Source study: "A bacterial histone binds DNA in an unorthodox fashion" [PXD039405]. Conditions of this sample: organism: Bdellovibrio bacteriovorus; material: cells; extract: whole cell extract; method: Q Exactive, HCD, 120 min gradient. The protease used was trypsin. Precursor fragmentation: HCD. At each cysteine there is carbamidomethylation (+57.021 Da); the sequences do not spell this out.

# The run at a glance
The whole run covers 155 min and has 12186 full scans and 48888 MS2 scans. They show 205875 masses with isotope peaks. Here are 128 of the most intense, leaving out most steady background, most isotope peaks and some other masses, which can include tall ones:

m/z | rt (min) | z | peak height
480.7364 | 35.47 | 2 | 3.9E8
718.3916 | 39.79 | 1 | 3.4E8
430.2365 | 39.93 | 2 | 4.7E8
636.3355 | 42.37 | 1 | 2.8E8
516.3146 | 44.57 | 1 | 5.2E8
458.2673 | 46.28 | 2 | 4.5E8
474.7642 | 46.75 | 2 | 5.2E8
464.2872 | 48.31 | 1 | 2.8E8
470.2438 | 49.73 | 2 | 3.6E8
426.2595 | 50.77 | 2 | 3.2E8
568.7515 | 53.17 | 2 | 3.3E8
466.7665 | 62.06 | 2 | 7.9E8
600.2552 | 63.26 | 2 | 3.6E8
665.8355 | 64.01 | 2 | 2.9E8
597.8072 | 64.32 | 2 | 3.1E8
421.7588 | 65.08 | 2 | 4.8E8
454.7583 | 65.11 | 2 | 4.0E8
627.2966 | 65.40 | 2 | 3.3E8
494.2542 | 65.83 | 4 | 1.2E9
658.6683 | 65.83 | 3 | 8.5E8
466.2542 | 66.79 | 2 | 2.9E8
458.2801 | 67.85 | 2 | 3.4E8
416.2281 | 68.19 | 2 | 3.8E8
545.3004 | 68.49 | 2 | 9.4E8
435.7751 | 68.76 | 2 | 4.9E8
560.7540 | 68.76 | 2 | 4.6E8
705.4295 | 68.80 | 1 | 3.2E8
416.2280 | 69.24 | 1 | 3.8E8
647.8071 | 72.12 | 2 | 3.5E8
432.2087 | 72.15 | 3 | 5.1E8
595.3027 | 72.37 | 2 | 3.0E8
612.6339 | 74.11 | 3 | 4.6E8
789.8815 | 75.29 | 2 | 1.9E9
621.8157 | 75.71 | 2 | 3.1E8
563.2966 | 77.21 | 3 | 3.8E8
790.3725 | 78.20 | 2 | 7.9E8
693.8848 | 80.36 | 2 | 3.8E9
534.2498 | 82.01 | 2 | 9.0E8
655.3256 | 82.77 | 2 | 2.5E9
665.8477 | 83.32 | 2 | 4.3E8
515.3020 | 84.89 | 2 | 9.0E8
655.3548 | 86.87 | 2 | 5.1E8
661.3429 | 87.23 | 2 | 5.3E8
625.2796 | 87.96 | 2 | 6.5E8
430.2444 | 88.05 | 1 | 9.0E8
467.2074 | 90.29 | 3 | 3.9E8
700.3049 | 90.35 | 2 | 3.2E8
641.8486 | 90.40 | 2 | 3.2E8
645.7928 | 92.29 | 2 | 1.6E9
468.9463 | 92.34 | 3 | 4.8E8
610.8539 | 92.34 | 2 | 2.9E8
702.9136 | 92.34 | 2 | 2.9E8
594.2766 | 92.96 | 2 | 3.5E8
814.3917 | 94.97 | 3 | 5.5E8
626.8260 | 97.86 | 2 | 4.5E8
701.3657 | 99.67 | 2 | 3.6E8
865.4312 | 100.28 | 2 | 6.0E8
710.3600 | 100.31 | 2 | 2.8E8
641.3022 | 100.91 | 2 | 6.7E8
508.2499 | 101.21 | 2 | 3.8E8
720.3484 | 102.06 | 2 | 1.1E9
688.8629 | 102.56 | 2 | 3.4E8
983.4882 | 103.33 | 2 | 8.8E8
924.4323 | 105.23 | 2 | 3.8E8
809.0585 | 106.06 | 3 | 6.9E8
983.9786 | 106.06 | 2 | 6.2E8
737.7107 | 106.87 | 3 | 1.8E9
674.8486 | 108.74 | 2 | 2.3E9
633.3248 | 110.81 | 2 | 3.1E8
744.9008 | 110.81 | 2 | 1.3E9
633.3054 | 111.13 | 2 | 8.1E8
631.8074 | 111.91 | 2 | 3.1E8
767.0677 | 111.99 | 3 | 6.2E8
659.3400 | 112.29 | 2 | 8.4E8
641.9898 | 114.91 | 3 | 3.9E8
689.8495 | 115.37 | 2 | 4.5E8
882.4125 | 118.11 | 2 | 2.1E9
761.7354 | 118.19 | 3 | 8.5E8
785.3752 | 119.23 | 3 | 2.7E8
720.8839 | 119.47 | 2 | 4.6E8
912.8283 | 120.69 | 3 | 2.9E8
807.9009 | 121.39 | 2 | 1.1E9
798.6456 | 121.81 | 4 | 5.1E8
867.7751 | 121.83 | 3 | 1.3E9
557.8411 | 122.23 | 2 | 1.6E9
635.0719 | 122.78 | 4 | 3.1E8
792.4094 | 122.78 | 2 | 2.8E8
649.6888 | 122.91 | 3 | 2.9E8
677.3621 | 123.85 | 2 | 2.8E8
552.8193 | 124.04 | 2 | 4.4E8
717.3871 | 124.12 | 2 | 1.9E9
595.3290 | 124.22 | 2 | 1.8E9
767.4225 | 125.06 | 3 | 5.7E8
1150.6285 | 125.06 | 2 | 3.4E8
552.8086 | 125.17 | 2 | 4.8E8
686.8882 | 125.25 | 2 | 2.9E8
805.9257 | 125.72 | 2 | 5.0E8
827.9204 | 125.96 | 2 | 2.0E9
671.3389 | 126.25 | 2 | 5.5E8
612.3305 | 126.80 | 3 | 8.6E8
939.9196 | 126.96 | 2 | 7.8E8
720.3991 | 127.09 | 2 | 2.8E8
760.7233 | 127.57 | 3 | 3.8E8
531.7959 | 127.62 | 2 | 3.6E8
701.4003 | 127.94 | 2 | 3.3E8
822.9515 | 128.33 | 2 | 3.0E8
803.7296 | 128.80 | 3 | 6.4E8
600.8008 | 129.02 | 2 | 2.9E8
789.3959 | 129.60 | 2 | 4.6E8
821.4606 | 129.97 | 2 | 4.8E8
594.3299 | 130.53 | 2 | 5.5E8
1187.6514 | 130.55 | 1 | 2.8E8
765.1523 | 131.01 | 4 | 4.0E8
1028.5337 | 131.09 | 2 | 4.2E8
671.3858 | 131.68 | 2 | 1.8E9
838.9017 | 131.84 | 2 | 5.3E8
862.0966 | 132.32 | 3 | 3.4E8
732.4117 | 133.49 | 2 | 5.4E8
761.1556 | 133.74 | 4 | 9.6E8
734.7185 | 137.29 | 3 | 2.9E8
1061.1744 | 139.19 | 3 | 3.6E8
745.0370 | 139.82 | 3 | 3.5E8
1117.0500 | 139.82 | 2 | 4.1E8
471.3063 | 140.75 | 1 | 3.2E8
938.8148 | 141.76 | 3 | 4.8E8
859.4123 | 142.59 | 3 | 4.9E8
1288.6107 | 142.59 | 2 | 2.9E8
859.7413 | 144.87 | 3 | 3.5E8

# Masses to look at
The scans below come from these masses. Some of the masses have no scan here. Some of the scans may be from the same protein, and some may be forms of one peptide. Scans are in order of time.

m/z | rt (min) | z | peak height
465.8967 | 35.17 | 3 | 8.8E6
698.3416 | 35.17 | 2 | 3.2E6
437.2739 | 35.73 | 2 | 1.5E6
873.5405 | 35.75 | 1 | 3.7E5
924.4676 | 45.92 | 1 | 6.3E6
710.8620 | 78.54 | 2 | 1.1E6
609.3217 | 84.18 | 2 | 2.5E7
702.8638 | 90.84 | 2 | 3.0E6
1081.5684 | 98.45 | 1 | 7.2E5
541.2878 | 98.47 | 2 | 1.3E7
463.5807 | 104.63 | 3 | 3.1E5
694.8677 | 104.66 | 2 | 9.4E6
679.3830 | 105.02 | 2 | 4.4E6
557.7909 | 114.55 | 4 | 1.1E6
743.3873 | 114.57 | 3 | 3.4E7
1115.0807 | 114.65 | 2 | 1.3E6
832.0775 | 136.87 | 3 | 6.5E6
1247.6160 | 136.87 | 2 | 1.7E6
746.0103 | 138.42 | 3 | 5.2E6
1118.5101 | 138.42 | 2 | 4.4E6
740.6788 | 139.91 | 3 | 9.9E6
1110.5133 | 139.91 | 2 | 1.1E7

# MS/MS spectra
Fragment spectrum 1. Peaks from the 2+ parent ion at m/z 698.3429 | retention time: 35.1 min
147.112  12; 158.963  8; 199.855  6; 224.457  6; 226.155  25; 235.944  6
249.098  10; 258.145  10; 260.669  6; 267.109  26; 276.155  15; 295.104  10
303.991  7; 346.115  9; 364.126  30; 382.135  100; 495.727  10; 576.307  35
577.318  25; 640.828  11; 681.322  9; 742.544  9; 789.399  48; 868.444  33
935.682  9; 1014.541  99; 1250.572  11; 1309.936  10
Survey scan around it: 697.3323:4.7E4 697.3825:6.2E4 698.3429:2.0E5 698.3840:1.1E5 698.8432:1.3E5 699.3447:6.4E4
Labelled peaks: 147.112 y1 +K, 276.155 y2 +E, 577.318 y5 +STL, 789.399 y7 +PD, 1014.541 y9 +PK, 576.307 y10 2+ +H, 640.828 y11 2+ +E, 382.135 b3 +DEH, 258.145 y2-H2O, 364.126 b3-H2O, 226.155 internal PK, 249.098 internal EH-H2O, 267.109 internal EH
Sequences that fit:
- DEHPKPDSTLEK 0.99
Source protein: AtoB protein (atoB, Q6MQQ6)

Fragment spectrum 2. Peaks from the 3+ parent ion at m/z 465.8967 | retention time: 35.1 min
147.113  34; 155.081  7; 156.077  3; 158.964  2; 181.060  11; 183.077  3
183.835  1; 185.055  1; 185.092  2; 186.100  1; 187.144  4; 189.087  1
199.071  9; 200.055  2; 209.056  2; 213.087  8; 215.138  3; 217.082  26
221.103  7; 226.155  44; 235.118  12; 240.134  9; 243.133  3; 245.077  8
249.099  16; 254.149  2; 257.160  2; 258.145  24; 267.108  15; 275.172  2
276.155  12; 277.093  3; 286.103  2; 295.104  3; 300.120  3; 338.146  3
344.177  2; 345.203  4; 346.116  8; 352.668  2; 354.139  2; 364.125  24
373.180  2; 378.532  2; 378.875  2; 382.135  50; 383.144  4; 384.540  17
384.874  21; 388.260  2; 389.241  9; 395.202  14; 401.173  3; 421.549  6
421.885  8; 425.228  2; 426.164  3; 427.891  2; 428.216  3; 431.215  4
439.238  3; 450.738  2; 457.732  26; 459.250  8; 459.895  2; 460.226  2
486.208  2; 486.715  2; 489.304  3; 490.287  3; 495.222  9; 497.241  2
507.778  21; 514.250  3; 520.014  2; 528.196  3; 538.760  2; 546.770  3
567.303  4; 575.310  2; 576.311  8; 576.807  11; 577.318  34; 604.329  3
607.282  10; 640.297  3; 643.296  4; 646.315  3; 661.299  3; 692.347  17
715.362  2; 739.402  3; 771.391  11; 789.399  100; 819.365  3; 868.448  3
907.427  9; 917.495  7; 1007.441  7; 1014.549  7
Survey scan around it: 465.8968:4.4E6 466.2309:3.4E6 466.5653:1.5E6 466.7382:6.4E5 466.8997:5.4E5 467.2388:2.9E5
The same neutral mass as scan 1, in a different charge state and at about the same time. Shared peaks include that scan's b3, y1, y2, y5, y7, y9 and y10 2+.
Labelled peaks: 147.113 y1 +K, 276.155 y2 +E, 389.241 y3 +L, 490.287 y4 +T, 577.318 y5 +S, 692.347 y6 +D, 789.399 y7 +P, 395.202 y7 2+, 917.495 y8 +K, 459.250 y8 2+, 1014.549 y9 +P, 507.778 y9 2+, 576.311 y10 2+ +H, 384.540 y10 3+, 245.077 b2 +DE, 382.135 b3 +H, 607.282 b5 +PK, 352.668 b6 2+ +P, 819.365 b7 +D, 1007.441 b9 +ST, 258.145 y2-H2O, 771.391 y7-H2O, 450.738 y8-NH3 2+, 567.303 y10-H2O 2+, 364.125 b3-H2O, 495.222 b9-H2O 2+, 217.082 a2, 354.139 a3, 459.895 precursor-H2O 3+, 460.226 precursor-NH3 3+, 185.092 internal PD-CO, 187.144 internal TL-CO, 189.087 internal ST, 213.087 internal PD, 215.138 internal TL, 226.155 internal PK, 235.118 internal HP, 243.133 internal LE, 249.099 internal EH-H2O, 267.108 internal EH, 300.120 internal PDS, 428.216 internal KPDS, 431.215 internal STLE, 514.250 internal PDSTL, 643.296 internal PDSTLE, 384.874 y10 3+ isotope, 576.807 y10 2+ isotope
Sequences that fit:
- DEHPKPDSTLEK 0.99
Source protein: AtoB protein (atoB, Q6MQQ6)

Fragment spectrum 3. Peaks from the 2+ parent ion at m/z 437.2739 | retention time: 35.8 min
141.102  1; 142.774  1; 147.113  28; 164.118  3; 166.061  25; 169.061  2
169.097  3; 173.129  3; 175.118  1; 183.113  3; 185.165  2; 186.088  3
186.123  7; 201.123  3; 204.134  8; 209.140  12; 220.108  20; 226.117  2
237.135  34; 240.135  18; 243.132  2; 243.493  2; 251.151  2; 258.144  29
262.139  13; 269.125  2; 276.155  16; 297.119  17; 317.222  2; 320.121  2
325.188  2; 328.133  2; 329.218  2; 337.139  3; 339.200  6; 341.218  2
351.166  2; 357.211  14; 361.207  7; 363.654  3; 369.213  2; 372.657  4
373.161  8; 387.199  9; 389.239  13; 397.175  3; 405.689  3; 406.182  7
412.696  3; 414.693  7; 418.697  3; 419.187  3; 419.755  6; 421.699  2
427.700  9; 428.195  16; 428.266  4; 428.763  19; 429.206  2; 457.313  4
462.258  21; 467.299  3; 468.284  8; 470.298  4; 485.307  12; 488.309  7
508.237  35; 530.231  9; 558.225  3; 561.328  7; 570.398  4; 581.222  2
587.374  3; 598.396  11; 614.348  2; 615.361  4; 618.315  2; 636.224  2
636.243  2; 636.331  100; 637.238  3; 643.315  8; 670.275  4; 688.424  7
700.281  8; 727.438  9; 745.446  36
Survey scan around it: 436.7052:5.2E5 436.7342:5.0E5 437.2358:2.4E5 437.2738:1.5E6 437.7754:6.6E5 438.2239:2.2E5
Labelled peaks: 147.113 y1 +K, 276.155 y2 +E, 389.239 y3 +I, 488.309 y4 +V, 587.374 y5 +V, 688.424 y6 +T, 745.446 y7 +G, 186.123 b2 +KG, 485.307 b5 +TVV, 598.396 b6 +I, 727.438 b7 +E, 258.144 y2-H2O, 470.298 y4-H2O, 169.097 b2-NH3, 369.213 b4-NH3, 467.299 b5-H2O, 468.284 b5-NH3, 457.313 a5, 570.398 a6, 428.266 precursor-H2O 2+, 428.763 precursor-NH3 2+, 357.211 internal GTVV
Sequences that fit:
- KGTVVIEK 0.99
Source protein: AtoB protein (atoB, Q6MQQ6)

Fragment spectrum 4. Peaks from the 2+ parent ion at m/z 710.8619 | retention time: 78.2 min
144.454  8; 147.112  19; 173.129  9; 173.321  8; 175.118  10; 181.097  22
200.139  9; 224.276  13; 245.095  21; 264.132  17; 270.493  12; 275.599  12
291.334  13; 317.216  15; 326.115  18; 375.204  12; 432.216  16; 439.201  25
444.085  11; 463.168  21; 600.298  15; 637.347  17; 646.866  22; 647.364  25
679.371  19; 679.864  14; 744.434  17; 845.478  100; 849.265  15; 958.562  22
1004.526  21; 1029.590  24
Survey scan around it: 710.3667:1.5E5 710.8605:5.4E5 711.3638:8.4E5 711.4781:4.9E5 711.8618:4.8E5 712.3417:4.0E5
Labelled peaks: 147.112 y1 +K, 317.216 y3 +AV, 744.434 y7, 845.478 y8 +T, 958.562 y9 +I, 1029.590 y10 +A, 637.347 y12 2+ +PM(+15.99), 245.095 b2 +M(+15.99)P, 463.168 b4 +M(+15.99)A, 181.097 b2-CH4SO
Sequences that fit:
- M(+15.99)PM(+15.99)AITAENLAVK 0.99
Source protein: AtoB protein (atoB, Q6MQQ6)

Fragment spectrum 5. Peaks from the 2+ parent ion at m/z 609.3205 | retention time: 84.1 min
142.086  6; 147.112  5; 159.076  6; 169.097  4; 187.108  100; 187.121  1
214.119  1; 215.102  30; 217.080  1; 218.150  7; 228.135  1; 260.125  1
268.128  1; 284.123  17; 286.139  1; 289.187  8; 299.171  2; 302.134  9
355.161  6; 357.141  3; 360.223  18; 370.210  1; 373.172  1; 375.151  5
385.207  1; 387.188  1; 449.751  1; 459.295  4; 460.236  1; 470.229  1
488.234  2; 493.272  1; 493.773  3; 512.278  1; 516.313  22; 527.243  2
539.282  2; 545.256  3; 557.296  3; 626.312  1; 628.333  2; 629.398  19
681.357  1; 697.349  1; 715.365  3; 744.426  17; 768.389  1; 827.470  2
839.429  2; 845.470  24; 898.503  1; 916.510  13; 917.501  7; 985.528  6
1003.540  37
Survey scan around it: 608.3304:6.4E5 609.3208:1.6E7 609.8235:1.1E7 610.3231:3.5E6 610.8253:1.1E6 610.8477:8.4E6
Labelled peaks: 147.112 y1 +K, 218.150 y2 +A, 289.187 y3 +A, 360.223 y4 +A, 459.295 y5 +V, 516.313 y6 +G, 629.398 y7 +L, 744.426 y8 +D, 845.470 y9 +T, 916.510 y10 +A, 1003.540 y11 +S, 215.102 b2 +DV, 302.134 b3 +S, 373.172 b4 +A, 898.503 y10-H2O, 449.751 y10-H2O 2+, 985.528 y11-H2O, 493.272 y11-H2O 2+, 284.123 b3-H2O, 355.161 b4-H2O, 187.108 a2, 159.076 internal SA, 214.119 internal AAA, 217.080 internal TD, 228.135 internal GVA, 260.125 internal SAT, 286.139 internal DLG, 299.171 internal GVAA, 375.151 internal SATD, 385.207 internal DLGV, 387.188 internal TDLG
Sequences that fit:
- DVSATDLGVAAAK 0.99
Source protein: AtoB protein (atoB, Q6MQQ6)

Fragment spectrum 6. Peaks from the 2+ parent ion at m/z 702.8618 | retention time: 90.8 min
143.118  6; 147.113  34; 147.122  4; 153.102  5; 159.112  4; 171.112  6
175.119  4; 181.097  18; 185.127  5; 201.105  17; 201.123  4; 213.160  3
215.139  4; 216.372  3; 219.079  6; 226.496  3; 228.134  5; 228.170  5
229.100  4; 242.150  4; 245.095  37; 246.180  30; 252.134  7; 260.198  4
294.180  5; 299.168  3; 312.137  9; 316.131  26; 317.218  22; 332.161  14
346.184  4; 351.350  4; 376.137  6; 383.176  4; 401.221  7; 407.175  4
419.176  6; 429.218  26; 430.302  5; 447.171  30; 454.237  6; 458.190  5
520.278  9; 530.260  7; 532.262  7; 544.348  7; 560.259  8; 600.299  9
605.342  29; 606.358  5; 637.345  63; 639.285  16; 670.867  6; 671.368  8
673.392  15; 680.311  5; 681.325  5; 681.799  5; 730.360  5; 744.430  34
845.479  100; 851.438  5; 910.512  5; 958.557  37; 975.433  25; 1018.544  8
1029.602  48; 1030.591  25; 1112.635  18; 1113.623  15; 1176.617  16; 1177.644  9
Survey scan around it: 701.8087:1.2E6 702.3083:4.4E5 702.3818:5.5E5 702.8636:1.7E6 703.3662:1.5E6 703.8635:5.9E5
Compared with scan 4, the neutral mass is about 16.00 Da lighter. Recurring here: scan 4's y1, y3, y7, y8, y9, y10 and y12 2+. Shifted by that mass: scan 4's b2 to 229.100, b4 to 447.171.
Labelled peaks: 147.113 y1 +K, 246.180 y2 +V, 317.218 y3 +A, 430.302 y4 +L, 544.348 y5 +N, 673.392 y6 +E, 744.430 y7 +A, 845.479 y8 +T, 958.557 y9 +I, 1029.602 y10 +A, 1176.617 y11 +M(+15.99), 637.345 y12 2+ +P, 229.100 b2 +MP, 376.137 b3 +M(+15.99), 447.171 b4 +A, 560.259 b5 +I, 975.433 b9, 228.170 y2-H2O, 1112.635 y11-CH4SO, 605.342 y12-CH4SO 2+, 312.137 b3-CH4SO, 383.176 b4-CH4SO, 201.105 a2, 419.176 a4, 532.262 a5, 670.867 precursor-CH4SO 2+, 143.118 internal AV-CO, 171.112 internal AV, 185.127 internal AI, 215.139 internal IT, 219.079 internal M(+15.99)A, 228.134 internal NL, 245.095 internal PM(+15.99), 316.131 internal PM(+15.99)A, 429.218 internal PM(+15.99)AI, 671.368 precursor-CH4SO 2+ isotope
Sequences that fit:
- MPM(+15.99)AITAENLAVK 0.98
Source protein: AtoB protein (atoB, Q6MQQ6)

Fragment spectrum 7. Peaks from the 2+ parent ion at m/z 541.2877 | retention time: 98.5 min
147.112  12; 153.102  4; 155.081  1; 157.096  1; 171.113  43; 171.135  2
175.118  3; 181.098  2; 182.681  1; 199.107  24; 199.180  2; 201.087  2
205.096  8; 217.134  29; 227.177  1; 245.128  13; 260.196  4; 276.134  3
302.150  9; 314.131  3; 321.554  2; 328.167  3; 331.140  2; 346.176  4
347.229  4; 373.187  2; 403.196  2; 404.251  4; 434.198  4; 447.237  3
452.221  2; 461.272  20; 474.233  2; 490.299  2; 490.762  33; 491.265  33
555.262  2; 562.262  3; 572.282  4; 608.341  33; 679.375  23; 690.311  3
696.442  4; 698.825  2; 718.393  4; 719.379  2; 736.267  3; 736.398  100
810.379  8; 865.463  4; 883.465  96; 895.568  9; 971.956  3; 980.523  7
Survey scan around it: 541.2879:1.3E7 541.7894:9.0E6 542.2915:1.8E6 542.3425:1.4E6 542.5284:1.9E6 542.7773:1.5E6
Labelled peaks: 147.112 y1 +K, 260.196 y2 +L, 347.229 y3 +S, 404.251 y4 +G, 461.272 y5 +G, 608.341 y6 +F, 679.375 y7 +A, 736.398 y8 +G, 883.465 y9 +F, 980.523 y10 +P, 490.762 y10 2+, 199.107 b2 +TP, 346.176 b3 +F, 403.196 b4 +G, 474.233 b5 +A, 718.393 y8-H2O, 865.463 y9-H2O, 181.098 b2-H2O, 328.167 b3-H2O, 171.113 a2, 205.096 internal FG, 217.134 internal PF-CO, 245.128 internal PF, 276.134 internal FGA, 302.150 internal PFG, 373.187 internal PFGA, 491.265 y10 2+ isotope
Sequences that fit:
- TPFGAFGGSLK 0.99
Source protein: AtoB protein (atoB, Q6MQQ6)

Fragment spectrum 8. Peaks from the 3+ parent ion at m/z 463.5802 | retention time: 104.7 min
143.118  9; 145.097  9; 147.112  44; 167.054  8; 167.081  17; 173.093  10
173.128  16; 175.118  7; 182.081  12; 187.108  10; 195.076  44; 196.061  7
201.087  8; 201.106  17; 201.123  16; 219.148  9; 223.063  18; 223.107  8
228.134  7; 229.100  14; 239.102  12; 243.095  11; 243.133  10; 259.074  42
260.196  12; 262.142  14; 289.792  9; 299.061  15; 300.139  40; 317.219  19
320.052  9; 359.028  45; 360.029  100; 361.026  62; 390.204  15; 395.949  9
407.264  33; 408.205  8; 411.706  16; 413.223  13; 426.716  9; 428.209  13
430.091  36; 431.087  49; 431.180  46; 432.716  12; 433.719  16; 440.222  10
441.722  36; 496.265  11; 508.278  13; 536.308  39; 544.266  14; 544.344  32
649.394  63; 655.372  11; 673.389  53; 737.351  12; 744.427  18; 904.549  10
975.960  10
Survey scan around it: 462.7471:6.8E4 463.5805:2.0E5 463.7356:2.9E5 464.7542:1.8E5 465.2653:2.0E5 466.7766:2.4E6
Against scan 6, this peptide measures about 15.99 Da lighter. The peaks in common include that scan's b2, y1, y3, y5, y6 and y7. Shifted by that mass: scan 6's b4 to 431.180, b5 to 544.266.
Labelled peaks: 147.112 y1 +K, 317.219 y3 +AV, 544.344 y5 +NL, 673.389 y6 +E, 744.427 y7 +A, 229.100 b2 +MP, 431.180 b4 +MA, 544.266 b5 +I, 655.372 y6-H2O, 201.106 a2, 300.139 internal PMA, 413.223 internal PMAI
Sequences that fit:
- MPMAITAENLAVK 0.99
Source protein: AtoB protein (atoB, Q6MQQ6)

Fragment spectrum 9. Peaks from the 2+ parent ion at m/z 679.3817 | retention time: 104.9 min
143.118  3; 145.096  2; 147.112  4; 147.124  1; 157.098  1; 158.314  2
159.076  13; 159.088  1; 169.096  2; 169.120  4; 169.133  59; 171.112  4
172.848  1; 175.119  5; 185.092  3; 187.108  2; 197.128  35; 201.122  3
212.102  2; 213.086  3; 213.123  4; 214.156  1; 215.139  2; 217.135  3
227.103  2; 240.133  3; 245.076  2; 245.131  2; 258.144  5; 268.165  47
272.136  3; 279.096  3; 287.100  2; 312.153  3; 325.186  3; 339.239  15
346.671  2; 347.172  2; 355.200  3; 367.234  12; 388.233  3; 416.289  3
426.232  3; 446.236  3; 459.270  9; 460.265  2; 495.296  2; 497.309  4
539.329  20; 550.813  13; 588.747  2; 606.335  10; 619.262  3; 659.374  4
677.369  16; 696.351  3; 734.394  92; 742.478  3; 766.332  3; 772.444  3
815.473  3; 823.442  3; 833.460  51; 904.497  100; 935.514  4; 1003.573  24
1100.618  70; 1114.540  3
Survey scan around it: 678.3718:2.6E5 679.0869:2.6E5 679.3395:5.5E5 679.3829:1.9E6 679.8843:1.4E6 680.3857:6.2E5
Labelled peaks: 175.119 y1 +R, 388.233 y3 +VN, 459.270 y4 +A, 606.335 y5 +F, 677.369 y6 +A, 734.394 y7 +G, 833.460 y8 +V, 904.497 y9 +A, 1003.573 y10 +V, 1100.618 y11 +P, 550.813 y11 2+, 159.076 b2 +TG, 258.144 b3 +V, 355.200 b4 +P, 272.136 y2-NH3, 240.133 b3-H2O, 143.118 internal VA-CO, 157.098 internal GV, 169.133 internal VP-CO, 171.112 internal VA, 197.128 internal VP, 268.165 internal PVA, 347.172 internal GAFA, 367.234 internal VPVA, 495.296 internal PVAVGA
Sequences that fit:
- TGVPVAVGAFAVNR 0.99
Source protein: AtoB protein (atoB, Q6MQQ6)

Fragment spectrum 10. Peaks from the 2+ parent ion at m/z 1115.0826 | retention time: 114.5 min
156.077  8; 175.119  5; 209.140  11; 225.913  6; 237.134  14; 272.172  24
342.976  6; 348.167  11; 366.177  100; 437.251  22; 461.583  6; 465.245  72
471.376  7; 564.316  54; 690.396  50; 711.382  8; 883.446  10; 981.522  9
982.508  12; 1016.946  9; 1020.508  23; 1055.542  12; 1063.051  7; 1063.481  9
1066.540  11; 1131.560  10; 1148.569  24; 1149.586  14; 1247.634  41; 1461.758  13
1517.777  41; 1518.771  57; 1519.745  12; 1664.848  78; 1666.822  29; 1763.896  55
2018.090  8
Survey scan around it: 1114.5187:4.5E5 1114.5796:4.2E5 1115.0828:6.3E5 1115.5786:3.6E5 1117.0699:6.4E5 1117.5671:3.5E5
Labelled peaks: 175.119 y1 +R, 272.172 y2 +P, 690.396 y6, 1020.508 y10, 1148.569 y11 +Q, 1247.634 y12 +V, 1517.777 y15 +GNV, 1664.848 y16 +F, 1763.896 y17 +V, 366.177 b3 +IDH, 465.245 b4 +V, 564.316 b5 +V, 711.382 b6 +F, 981.522 b9 +GNV, 1131.560 y11-NH3, 348.167 b3-H2O, 437.251 a4, 209.140 internal HV-CO, 237.134 internal HV, 1518.771 y15 isotope
Sequences that fit:
- IDHVVFGNVVQSGADAAYLPR isolated at M+1 0.99
Source protein: AtoB protein (atoB, Q6MQQ6)

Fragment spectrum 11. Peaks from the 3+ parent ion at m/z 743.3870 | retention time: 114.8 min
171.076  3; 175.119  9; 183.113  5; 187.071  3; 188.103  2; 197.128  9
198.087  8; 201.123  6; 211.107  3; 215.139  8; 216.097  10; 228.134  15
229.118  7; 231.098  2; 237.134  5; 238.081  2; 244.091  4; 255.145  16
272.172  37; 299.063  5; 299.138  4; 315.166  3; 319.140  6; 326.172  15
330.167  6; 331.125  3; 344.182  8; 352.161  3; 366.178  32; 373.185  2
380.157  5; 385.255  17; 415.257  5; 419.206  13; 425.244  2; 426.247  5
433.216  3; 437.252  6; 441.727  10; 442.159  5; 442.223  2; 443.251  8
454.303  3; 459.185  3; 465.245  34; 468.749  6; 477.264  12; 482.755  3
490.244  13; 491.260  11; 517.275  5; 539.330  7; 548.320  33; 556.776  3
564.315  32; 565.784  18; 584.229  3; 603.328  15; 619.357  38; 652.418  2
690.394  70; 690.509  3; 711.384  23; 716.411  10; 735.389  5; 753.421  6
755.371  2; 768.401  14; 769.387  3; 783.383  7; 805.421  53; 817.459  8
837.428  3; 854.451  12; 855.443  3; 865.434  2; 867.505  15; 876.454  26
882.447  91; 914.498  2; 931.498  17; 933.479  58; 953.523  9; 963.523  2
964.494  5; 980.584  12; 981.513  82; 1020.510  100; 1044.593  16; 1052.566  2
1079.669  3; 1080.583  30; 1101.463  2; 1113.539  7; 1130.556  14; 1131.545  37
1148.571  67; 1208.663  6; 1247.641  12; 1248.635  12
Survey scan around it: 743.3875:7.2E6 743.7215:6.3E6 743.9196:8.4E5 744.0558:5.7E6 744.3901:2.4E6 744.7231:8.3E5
Labelled peaks: 175.119 y1 +R, 272.172 y2 +P, 385.255 y3 +L, 548.320 y4 +Y, 619.357 y5 +A, 690.394 y6 +A, 805.421 y7 +D, 876.454 y8 +A, 933.479 y9 +G, 1020.510 y10 +S, 1148.571 y11 +Q, 1247.641 y12 +V, 229.118 b2 +ID, 366.178 b3 +H, 465.245 b4 +V, 564.315 b5 +V, 711.384 b6 +F, 768.401 b7 +G, 882.447 b8 +N, 441.727 b8 2+, 981.513 b9 +V, 491.260 b9 2+, 1080.583 b10 +V, 255.145 y2-NH3, 1130.556 y11-H2O, 1131.545 y11-NH3, 565.784 y11-H2O 2+, 211.107 b2-H2O, 433.216 b8-NH3 2+, 964.494 b9-NH3, 201.123 a2, 437.252 a4, 854.451 a8, 953.523 a9, 187.071 internal AD, 188.103 internal QS-CO, 198.087 internal QS-H2O, 216.097 internal QS, 228.134 internal VQ, 237.134 internal HV, 244.091 internal GAD, 315.166 internal VQS, 319.140 internal FGN, 331.125 internal SGAD, 352.161 internal DHV, 1248.635 y12 isotope
Sequences that fit:
- IDHVVFGNVVQSGADAAYLPR 0.99
Source protein: AtoB protein (atoB, Q6MQQ6)
Probable second peptide in the scan: LTEVLNTIIAPM(+15.99)R [z=2] - 215.139 b2, 344.182 b3, 419.206 y3, 443.251 b4, 490.244 y4, 603.328 y5, 716.411 y6, 817.459 y7, 931.498 y8, 1044.593 y9

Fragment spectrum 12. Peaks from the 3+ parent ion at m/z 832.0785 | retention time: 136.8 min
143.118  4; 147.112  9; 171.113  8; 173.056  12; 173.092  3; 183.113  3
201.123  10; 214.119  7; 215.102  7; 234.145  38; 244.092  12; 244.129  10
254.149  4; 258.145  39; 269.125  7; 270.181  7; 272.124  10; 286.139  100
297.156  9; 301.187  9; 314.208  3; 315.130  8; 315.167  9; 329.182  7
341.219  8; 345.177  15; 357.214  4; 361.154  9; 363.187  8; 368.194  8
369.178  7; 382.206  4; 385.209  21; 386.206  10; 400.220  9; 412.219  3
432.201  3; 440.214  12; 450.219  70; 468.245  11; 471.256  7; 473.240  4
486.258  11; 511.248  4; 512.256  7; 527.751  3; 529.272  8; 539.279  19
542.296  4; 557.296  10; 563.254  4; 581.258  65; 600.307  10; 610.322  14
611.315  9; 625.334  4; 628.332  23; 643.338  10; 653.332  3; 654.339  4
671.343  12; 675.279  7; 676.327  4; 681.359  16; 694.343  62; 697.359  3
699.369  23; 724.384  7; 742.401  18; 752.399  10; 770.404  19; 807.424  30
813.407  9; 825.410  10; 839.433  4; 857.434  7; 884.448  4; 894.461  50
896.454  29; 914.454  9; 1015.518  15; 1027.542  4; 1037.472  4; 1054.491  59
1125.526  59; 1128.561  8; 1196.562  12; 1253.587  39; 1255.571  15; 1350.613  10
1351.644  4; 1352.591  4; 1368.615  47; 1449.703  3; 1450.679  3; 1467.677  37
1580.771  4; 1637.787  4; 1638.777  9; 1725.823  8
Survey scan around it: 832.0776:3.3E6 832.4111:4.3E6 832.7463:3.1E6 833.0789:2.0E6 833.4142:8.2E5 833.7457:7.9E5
Labelled peaks: 147.112 y1 +K, 234.145 y2 +S, 363.187 y3 +E, 450.219 y4 +S, 581.258 y5 +M, 694.343 y6 +L, 807.424 y7 +L, 894.461 y8 +S, 1054.491 y9 +C, 527.751 y9 2+, 1125.526 y10 +A, 1196.562 y11 +A, 1253.587 y12 +G, 1368.615 y13 +D, 1467.677 y14 +V, 1580.771 y15 +I, 1637.787 y16 +G, 173.056 b2 +DG, 286.139 b3 +I, 385.209 b4 +V, 486.258 b5 +T, 557.296 b6 +A, 628.332 b7 +A, 699.369 b8 +A, 770.404 b9 +A, 857.434 b10 +S, 914.454 b11 +G, 1027.542 b12 +I, 345.177 y3-H2O, 173.092 y3-H2O 2+, 563.254 y5-H2O, 676.327 y6-H2O, 1037.472 y9-NH3, 1350.613 y13-H2O, 468.245 b5-H2O, 539.279 b6-H2O, 610.322 b7-H2O, 681.359 b8-H2O, 752.399 b9-H2O, 839.433 b10-H2O, 896.454 b11-H2O, 258.145 a3, 357.214 a4, 143.118 internal GI-CO, 171.113 internal GI, 183.113 internal VT-H2O, 201.123 internal VT, 214.119 internal AAA, 215.102 internal VD, 244.092 internal DGA, 244.129 internal TAA, 270.181 internal GIV, 272.124 internal VDG, 314.208 internal IVT, 315.130 internal DGAA, 315.167 internal TAAA, 329.182 internal ASGI, 361.154 internal CSL
Sequences that fit:
- DGIVTAAAASGIVDGAACSLLMSESK 0.99
Source protein: AtoB protein (atoB, Q6MQQ6)

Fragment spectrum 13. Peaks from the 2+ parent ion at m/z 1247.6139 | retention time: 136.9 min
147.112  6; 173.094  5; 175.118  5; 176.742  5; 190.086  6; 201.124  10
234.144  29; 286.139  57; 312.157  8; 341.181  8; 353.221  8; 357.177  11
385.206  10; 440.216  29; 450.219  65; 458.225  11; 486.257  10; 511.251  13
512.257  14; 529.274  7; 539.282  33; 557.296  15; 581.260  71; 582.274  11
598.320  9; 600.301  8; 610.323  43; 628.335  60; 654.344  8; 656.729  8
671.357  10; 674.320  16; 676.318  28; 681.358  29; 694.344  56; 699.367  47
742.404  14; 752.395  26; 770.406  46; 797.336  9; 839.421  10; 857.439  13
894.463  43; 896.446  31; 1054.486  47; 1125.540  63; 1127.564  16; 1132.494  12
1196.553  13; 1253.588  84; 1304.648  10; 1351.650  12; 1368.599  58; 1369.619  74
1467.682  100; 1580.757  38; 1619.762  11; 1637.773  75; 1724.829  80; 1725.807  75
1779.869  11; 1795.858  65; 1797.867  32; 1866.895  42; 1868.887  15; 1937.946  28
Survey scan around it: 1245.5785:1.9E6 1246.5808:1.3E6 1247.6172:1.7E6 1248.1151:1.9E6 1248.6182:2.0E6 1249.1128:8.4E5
Same neutral mass as scan 12, at another charge and at about the same time. The peaks in common include that scan's y9, y10, y11, y12, y13, y14, y15 and y16.
Labelled peaks: 147.112 y1 +K, 234.144 y2 +S, 450.219 y4 +SE, 581.260 y5 +M, 694.344 y6 +L, 894.463 y8 +SL, 1054.486 y9 +C, 1125.540 y10 +A, 1196.553 y11 +A, 1253.588 y12 +G, 1368.599 y13 +D, 1467.682 y14 +V, 1580.757 y15 +I, 1637.773 y16 +G, 1724.829 y17 +S, 1795.858 y18 +A, 1866.895 y19 +A, 1937.946 y20 +A, 286.139 b3 +DGI, 385.206 b4 +V, 486.257 b5 +T, 557.296 b6 +A, 628.335 b7 +A, 699.367 b8 +A, 770.406 b9 +A, 857.439 b10 +S, 1619.762 y16-H2O, 539.282 b6-H2O, 610.323 b7-H2O, 681.358 b8-H2O, 752.395 b9-H2O, 839.421 b10-H2O, 896.446 b11-H2O, 742.404 a9, 173.094 internal TA, 201.124 internal VT
Sequences that fit:
- DGIVTAAAASGIVDGAACSLLMSESK 0.99
Source protein: AtoB protein (atoB, Q6MQQ6)

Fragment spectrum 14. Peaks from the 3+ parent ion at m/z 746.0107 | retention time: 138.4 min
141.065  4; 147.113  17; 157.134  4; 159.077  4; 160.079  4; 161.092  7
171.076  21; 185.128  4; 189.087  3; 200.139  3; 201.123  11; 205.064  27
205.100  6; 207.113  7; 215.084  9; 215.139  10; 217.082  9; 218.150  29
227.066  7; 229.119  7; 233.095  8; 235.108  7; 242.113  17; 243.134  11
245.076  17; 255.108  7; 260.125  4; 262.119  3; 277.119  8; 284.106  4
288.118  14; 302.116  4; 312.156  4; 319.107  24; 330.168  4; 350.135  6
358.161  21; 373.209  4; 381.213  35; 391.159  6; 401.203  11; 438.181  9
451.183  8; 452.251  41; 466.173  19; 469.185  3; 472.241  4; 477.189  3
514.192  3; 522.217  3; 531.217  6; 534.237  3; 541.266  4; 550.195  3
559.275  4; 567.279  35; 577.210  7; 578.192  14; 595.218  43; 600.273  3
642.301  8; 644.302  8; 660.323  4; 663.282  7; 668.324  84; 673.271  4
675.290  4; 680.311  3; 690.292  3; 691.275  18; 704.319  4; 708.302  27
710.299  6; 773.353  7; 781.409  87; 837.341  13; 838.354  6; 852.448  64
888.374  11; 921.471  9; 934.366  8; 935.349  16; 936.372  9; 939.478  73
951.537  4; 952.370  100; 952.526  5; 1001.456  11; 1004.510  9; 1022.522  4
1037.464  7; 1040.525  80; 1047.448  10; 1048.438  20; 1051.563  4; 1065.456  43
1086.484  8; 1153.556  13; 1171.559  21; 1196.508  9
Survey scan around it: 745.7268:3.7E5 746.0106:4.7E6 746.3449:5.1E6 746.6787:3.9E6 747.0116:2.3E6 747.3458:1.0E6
Labelled peaks: 147.113 y1 +K, 218.150 y2 +A, 381.213 y3 +Y, 452.251 y4 +A, 567.279 y5 +D, 668.324 y6 +T, 781.409 y7 +L, 852.448 y8 +A, 939.478 y9 +S, 1040.525 y10 +T, 1171.559 y11 +M, 205.064 b2 +M(+15.99)G, 319.107 b3 +N, 466.173 b4 +F, 595.218 b5 +E, 708.302 b6 +L, 837.341 b7 +E, 952.370 b8 +D, 1065.456 b9 +L, 200.139 y2-H2O, 201.123 y2-NH3, 921.471 y9-H2O, 1022.522 y10-H2O, 1153.556 y11-H2O, 141.065 b2-CH4SO, 255.108 b3-CH4SO, 531.217 b5-CH4SO, 577.210 b5-H2O, 578.192 b5-NH3, 644.302 b6-CH4SO, 690.292 b6-H2O, 691.275 b6-NH3, 888.374 b8-CH4SO, 934.366 b8-H2O, 935.349 b8-NH3, 1001.456 b9-CH4SO, 1047.448 b9-H2O, 1048.438 b9-NH3, 438.181 a4, 680.311 a6, 1037.464 a9, 157.134 internal AL-CO, 159.077 internal SA, 161.092 internal TS-CO, 171.076 internal TS-H2O, 185.128 internal AL, 189.087 internal TS, 205.100 internal MT-CO, 207.113 internal AY-CO, 215.084 internal MT-H2O, 215.139 internal LT, 217.082 internal TD, 227.066 internal ED-H2O, 229.119 internal DL, 233.095 internal MT, 235.108 internal AY, 242.113 internal TSA-H2O, 243.134 internal EL, 245.076 internal ED, 260.125 internal TSA, 262.119 internal NF, 277.119 internal FE, 288.118 internal TDA, 312.156 internal LTD-H2O, 330.168 internal LTD, 350.135 internal DAY, 358.161 internal LED, 373.209 internal TSAL, 391.159 internal NFE, 401.203 internal ALTD, 451.183 internal TDAY
Sequences that fit:
- M(+15.99)GNFELEDLMTSALTDAYAK 0.99
Source protein: AtoB protein (atoB, Q6MQQ6)

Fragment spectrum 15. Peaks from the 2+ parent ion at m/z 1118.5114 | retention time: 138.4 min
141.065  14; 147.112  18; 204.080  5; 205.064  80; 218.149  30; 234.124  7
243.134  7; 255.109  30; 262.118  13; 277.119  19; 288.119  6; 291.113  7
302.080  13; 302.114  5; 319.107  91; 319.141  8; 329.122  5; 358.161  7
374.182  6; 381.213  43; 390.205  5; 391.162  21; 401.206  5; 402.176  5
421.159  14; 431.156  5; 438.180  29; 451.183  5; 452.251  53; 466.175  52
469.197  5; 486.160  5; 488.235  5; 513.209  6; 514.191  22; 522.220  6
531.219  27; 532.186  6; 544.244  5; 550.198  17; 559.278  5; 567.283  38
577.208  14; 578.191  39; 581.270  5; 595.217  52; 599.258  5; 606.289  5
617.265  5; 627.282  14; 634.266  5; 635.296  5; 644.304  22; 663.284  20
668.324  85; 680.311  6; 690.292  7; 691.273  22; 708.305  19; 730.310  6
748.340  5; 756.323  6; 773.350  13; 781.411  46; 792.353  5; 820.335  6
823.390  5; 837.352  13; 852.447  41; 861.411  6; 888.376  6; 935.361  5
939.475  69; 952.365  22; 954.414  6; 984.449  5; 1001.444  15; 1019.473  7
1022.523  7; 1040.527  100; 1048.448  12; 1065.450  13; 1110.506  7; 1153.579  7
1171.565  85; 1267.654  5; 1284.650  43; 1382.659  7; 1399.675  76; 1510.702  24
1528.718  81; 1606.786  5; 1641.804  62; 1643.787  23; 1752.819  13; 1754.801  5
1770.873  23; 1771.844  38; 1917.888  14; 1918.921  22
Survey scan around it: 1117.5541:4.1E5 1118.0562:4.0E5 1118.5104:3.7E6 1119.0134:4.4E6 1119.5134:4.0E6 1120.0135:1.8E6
Same neutral mass as scan 14, at another charge and at about the same time. The peaks in common include scan 14's y4, y5, y6, y7, y8, y9, y10 and y11.
Labelled peaks: 147.112 y1 +K, 218.149 y2 +A, 381.213 y3 +Y, 452.251 y4 +A, 567.283 y5 +D, 668.324 y6 +T, 781.411 y7 +L, 852.447 y8 +A, 939.475 y9 +S, 1040.527 y10 +T, 1171.565 y11 +M, 1284.650 y12 +L, 1399.675 y13 +D, 1528.718 y14 +E, 1641.804 y15 +L, 205.064 b2 +M(+15.99)G, 319.107 b3 +N, 466.175 b4 +F, 595.217 b5 +E, 708.305 b6 +L, 837.352 b7 +E, 952.365 b8 +D, 1065.450 b9 +L, 1022.523 y10-H2O, 1382.659 y13-NH3, 1510.702 y14-H2O, 1752.819 y16-H2O, 141.065 b2-CH4SO, 255.109 b3-CH4SO, 302.080 b3-NH3, 402.176 b4-CH4SO, 531.219 b5-CH4SO, 577.208 b5-H2O, 578.191 b5-NH3, 644.304 b6-CH4SO, 690.292 b6-H2O, 691.273 b6-NH3, 773.350 b7-CH4SO, 888.376 b8-CH4SO, 291.113 a3, 438.180 a4, 680.311 a6, 234.124 internal NF-CO, 243.134 internal EL, 262.118 internal NF, 277.119 internal FE, 288.119 internal TDA, 319.141 internal GNF, 358.161 internal LED, 390.205 internal FEL, 391.162 internal NFE, 401.206 internal ALTD, 451.183 internal TDAY
Sequences that fit:
- M(+15.99)GNFELEDLMTSALTDAYAK 0.99
Source protein: AtoB protein (atoB, Q6MQQ6)

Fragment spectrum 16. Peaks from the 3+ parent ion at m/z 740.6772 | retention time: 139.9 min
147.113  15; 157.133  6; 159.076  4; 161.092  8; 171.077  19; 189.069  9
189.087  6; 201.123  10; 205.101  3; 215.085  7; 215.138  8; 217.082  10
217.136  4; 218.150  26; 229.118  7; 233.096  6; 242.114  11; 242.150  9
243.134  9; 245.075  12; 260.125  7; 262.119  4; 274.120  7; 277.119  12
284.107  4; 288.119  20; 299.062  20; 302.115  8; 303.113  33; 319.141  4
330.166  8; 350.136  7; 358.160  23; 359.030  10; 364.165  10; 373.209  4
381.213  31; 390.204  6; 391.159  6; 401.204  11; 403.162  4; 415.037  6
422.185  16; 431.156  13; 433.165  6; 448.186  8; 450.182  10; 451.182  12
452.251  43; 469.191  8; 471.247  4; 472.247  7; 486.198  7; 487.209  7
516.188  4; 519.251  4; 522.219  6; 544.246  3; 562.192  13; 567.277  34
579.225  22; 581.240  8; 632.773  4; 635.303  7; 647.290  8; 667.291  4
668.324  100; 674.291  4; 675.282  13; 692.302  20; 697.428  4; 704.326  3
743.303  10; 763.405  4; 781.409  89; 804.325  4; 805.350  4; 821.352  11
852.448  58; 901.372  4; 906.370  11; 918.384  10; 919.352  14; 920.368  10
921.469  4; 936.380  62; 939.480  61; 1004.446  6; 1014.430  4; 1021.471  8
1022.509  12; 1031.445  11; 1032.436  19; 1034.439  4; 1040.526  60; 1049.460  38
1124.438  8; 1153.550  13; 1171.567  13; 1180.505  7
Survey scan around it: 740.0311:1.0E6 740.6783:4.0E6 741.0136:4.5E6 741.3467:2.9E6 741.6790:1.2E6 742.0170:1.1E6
Compared with scan 15, this peptide measures about 16.00 Da lighter. Shared peaks include scan 15's y4, y5, y6, y7, y8, y9, y10 and y11. Moved by the same mass: scan 15's b2 to 189.069, b3 to 303.113, b4 to 450.182, b5 to 579.225, b6 to 692.302.
Labelled peaks: 147.113 y1 +K, 218.150 y2 +A, 381.213 y3 +Y, 452.251 y4 +A, 567.277 y5 +D, 668.324 y6 +T, 781.409 y7 +L, 852.448 y8 +A, 939.480 y9 +S, 1040.526 y10 +T, 1171.567 y11 +M, 189.069 b2 +MG, 303.113 b3 +N, 450.182 b4 +F, 579.225 b5 +E, 692.302 b6 +L, 821.352 b7 +E, 936.380 b8 +D, 1049.460 b9 +L, 1180.505 b10 +M, 201.123 y2-NH3, 763.405 y7-H2O, 921.469 y9-H2O, 1022.509 y10-H2O, 1153.550 y11-H2O, 562.192 b5-NH3, 674.291 b6-H2O, 675.282 b6-NH3, 804.325 b7-NH3, 919.352 b8-NH3, 1031.445 b9-H2O, 1032.436 b9-NH3, 422.185 a4, 1021.471 a9, 159.076 internal SA, 161.092 internal TS-CO, 171.077 internal TS-H2O, 189.087 internal TS, 205.101 internal MT-CO, 215.085 internal MT-H2O, 215.138 internal LT, 217.082 internal TD, 229.118 internal DL, 233.096 internal MT, 242.114 internal TSA-H2O, 243.134 internal EL, 245.075 internal ED, 260.125 internal TSA, 262.119 internal NF, 277.119 internal FE, 288.119 internal TDA, 319.141 internal GNF, 330.166 internal LTD, 350.136 internal DAY, 358.160 internal LED, 373.209 internal TSAL, 390.204 internal FEL, 391.159 internal NFE, 401.204 internal ALTD, 448.186 internal GNFE, 451.182 internal TDAY, 471.247 internal LEDL
Sequences that fit:
- MGNFELEDLMTSALTDAYAK 0.99
Source protein: AtoB protein (atoB, Q6MQQ6)
Probable second peptide in the scan: IQLTQIVNALSMYYTDCGK [z=3] - 242.150 b2, 364.165 y3, 697.428 b6, 743.303 y6, 906.370 y7, 1124.438 y9

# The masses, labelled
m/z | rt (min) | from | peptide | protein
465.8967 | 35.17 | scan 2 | DEHPKPDSTLEK | atoB
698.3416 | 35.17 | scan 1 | DEHPKPDSTLEK | atoB
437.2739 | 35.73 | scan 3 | KGTVVIEK | atoB
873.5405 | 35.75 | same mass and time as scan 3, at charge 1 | KGTVVIEK | atoB
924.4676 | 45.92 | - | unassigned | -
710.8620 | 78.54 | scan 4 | M(+15.99)PM(+15.99)AITAENLAVK | atoB
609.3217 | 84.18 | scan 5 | DVSATDLGVAAAK | atoB
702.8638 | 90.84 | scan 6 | MPM(+15.99)AITAENLAVK | atoB
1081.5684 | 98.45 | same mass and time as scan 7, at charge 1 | TPFGAFGGSLK | atoB
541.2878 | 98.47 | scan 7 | TPFGAFGGSLK | atoB
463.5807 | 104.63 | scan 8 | MPMAITAENLAVK | atoB
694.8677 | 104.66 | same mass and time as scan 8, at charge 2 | MPMAITAENLAVK | atoB
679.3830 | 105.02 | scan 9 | TGVPVAVGAFAVNR | atoB
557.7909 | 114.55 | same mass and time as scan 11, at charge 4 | IDHVVFGNVVQSGADAAYLPR | atoB
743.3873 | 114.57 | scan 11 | IDHVVFGNVVQSGADAAYLPR | atoB
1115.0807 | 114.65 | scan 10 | IDHVVFGNVVQSGADAAYLPR isolated at M+1 | atoB
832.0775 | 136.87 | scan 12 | DGIVTAAAASGIVDGAACSLLMSESK | atoB
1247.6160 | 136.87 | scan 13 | DGIVTAAAASGIVDGAACSLLMSESK | atoB
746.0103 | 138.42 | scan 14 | M(+15.99)GNFELEDLMTSALTDAYAK | atoB
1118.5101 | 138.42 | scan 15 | M(+15.99)GNFELEDLMTSALTDAYAK | atoB
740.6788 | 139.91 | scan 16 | MGNFELEDLMTSALTDAYAK | atoB
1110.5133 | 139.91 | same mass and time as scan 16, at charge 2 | MGNFELEDLMTSALTDAYAK | atoB

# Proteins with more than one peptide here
- Scans 1, 2, 3, 4, 5, 6, 7, 8, 9, 10, 11, 12, 13, 14, 15 and 16: 9 peptides of AtoB protein (atoB, Q6MQQ6). These scans cover residues 12-35, 48-68, 74-87, 136-168, 209-228 and 239-264 of its 393 residues.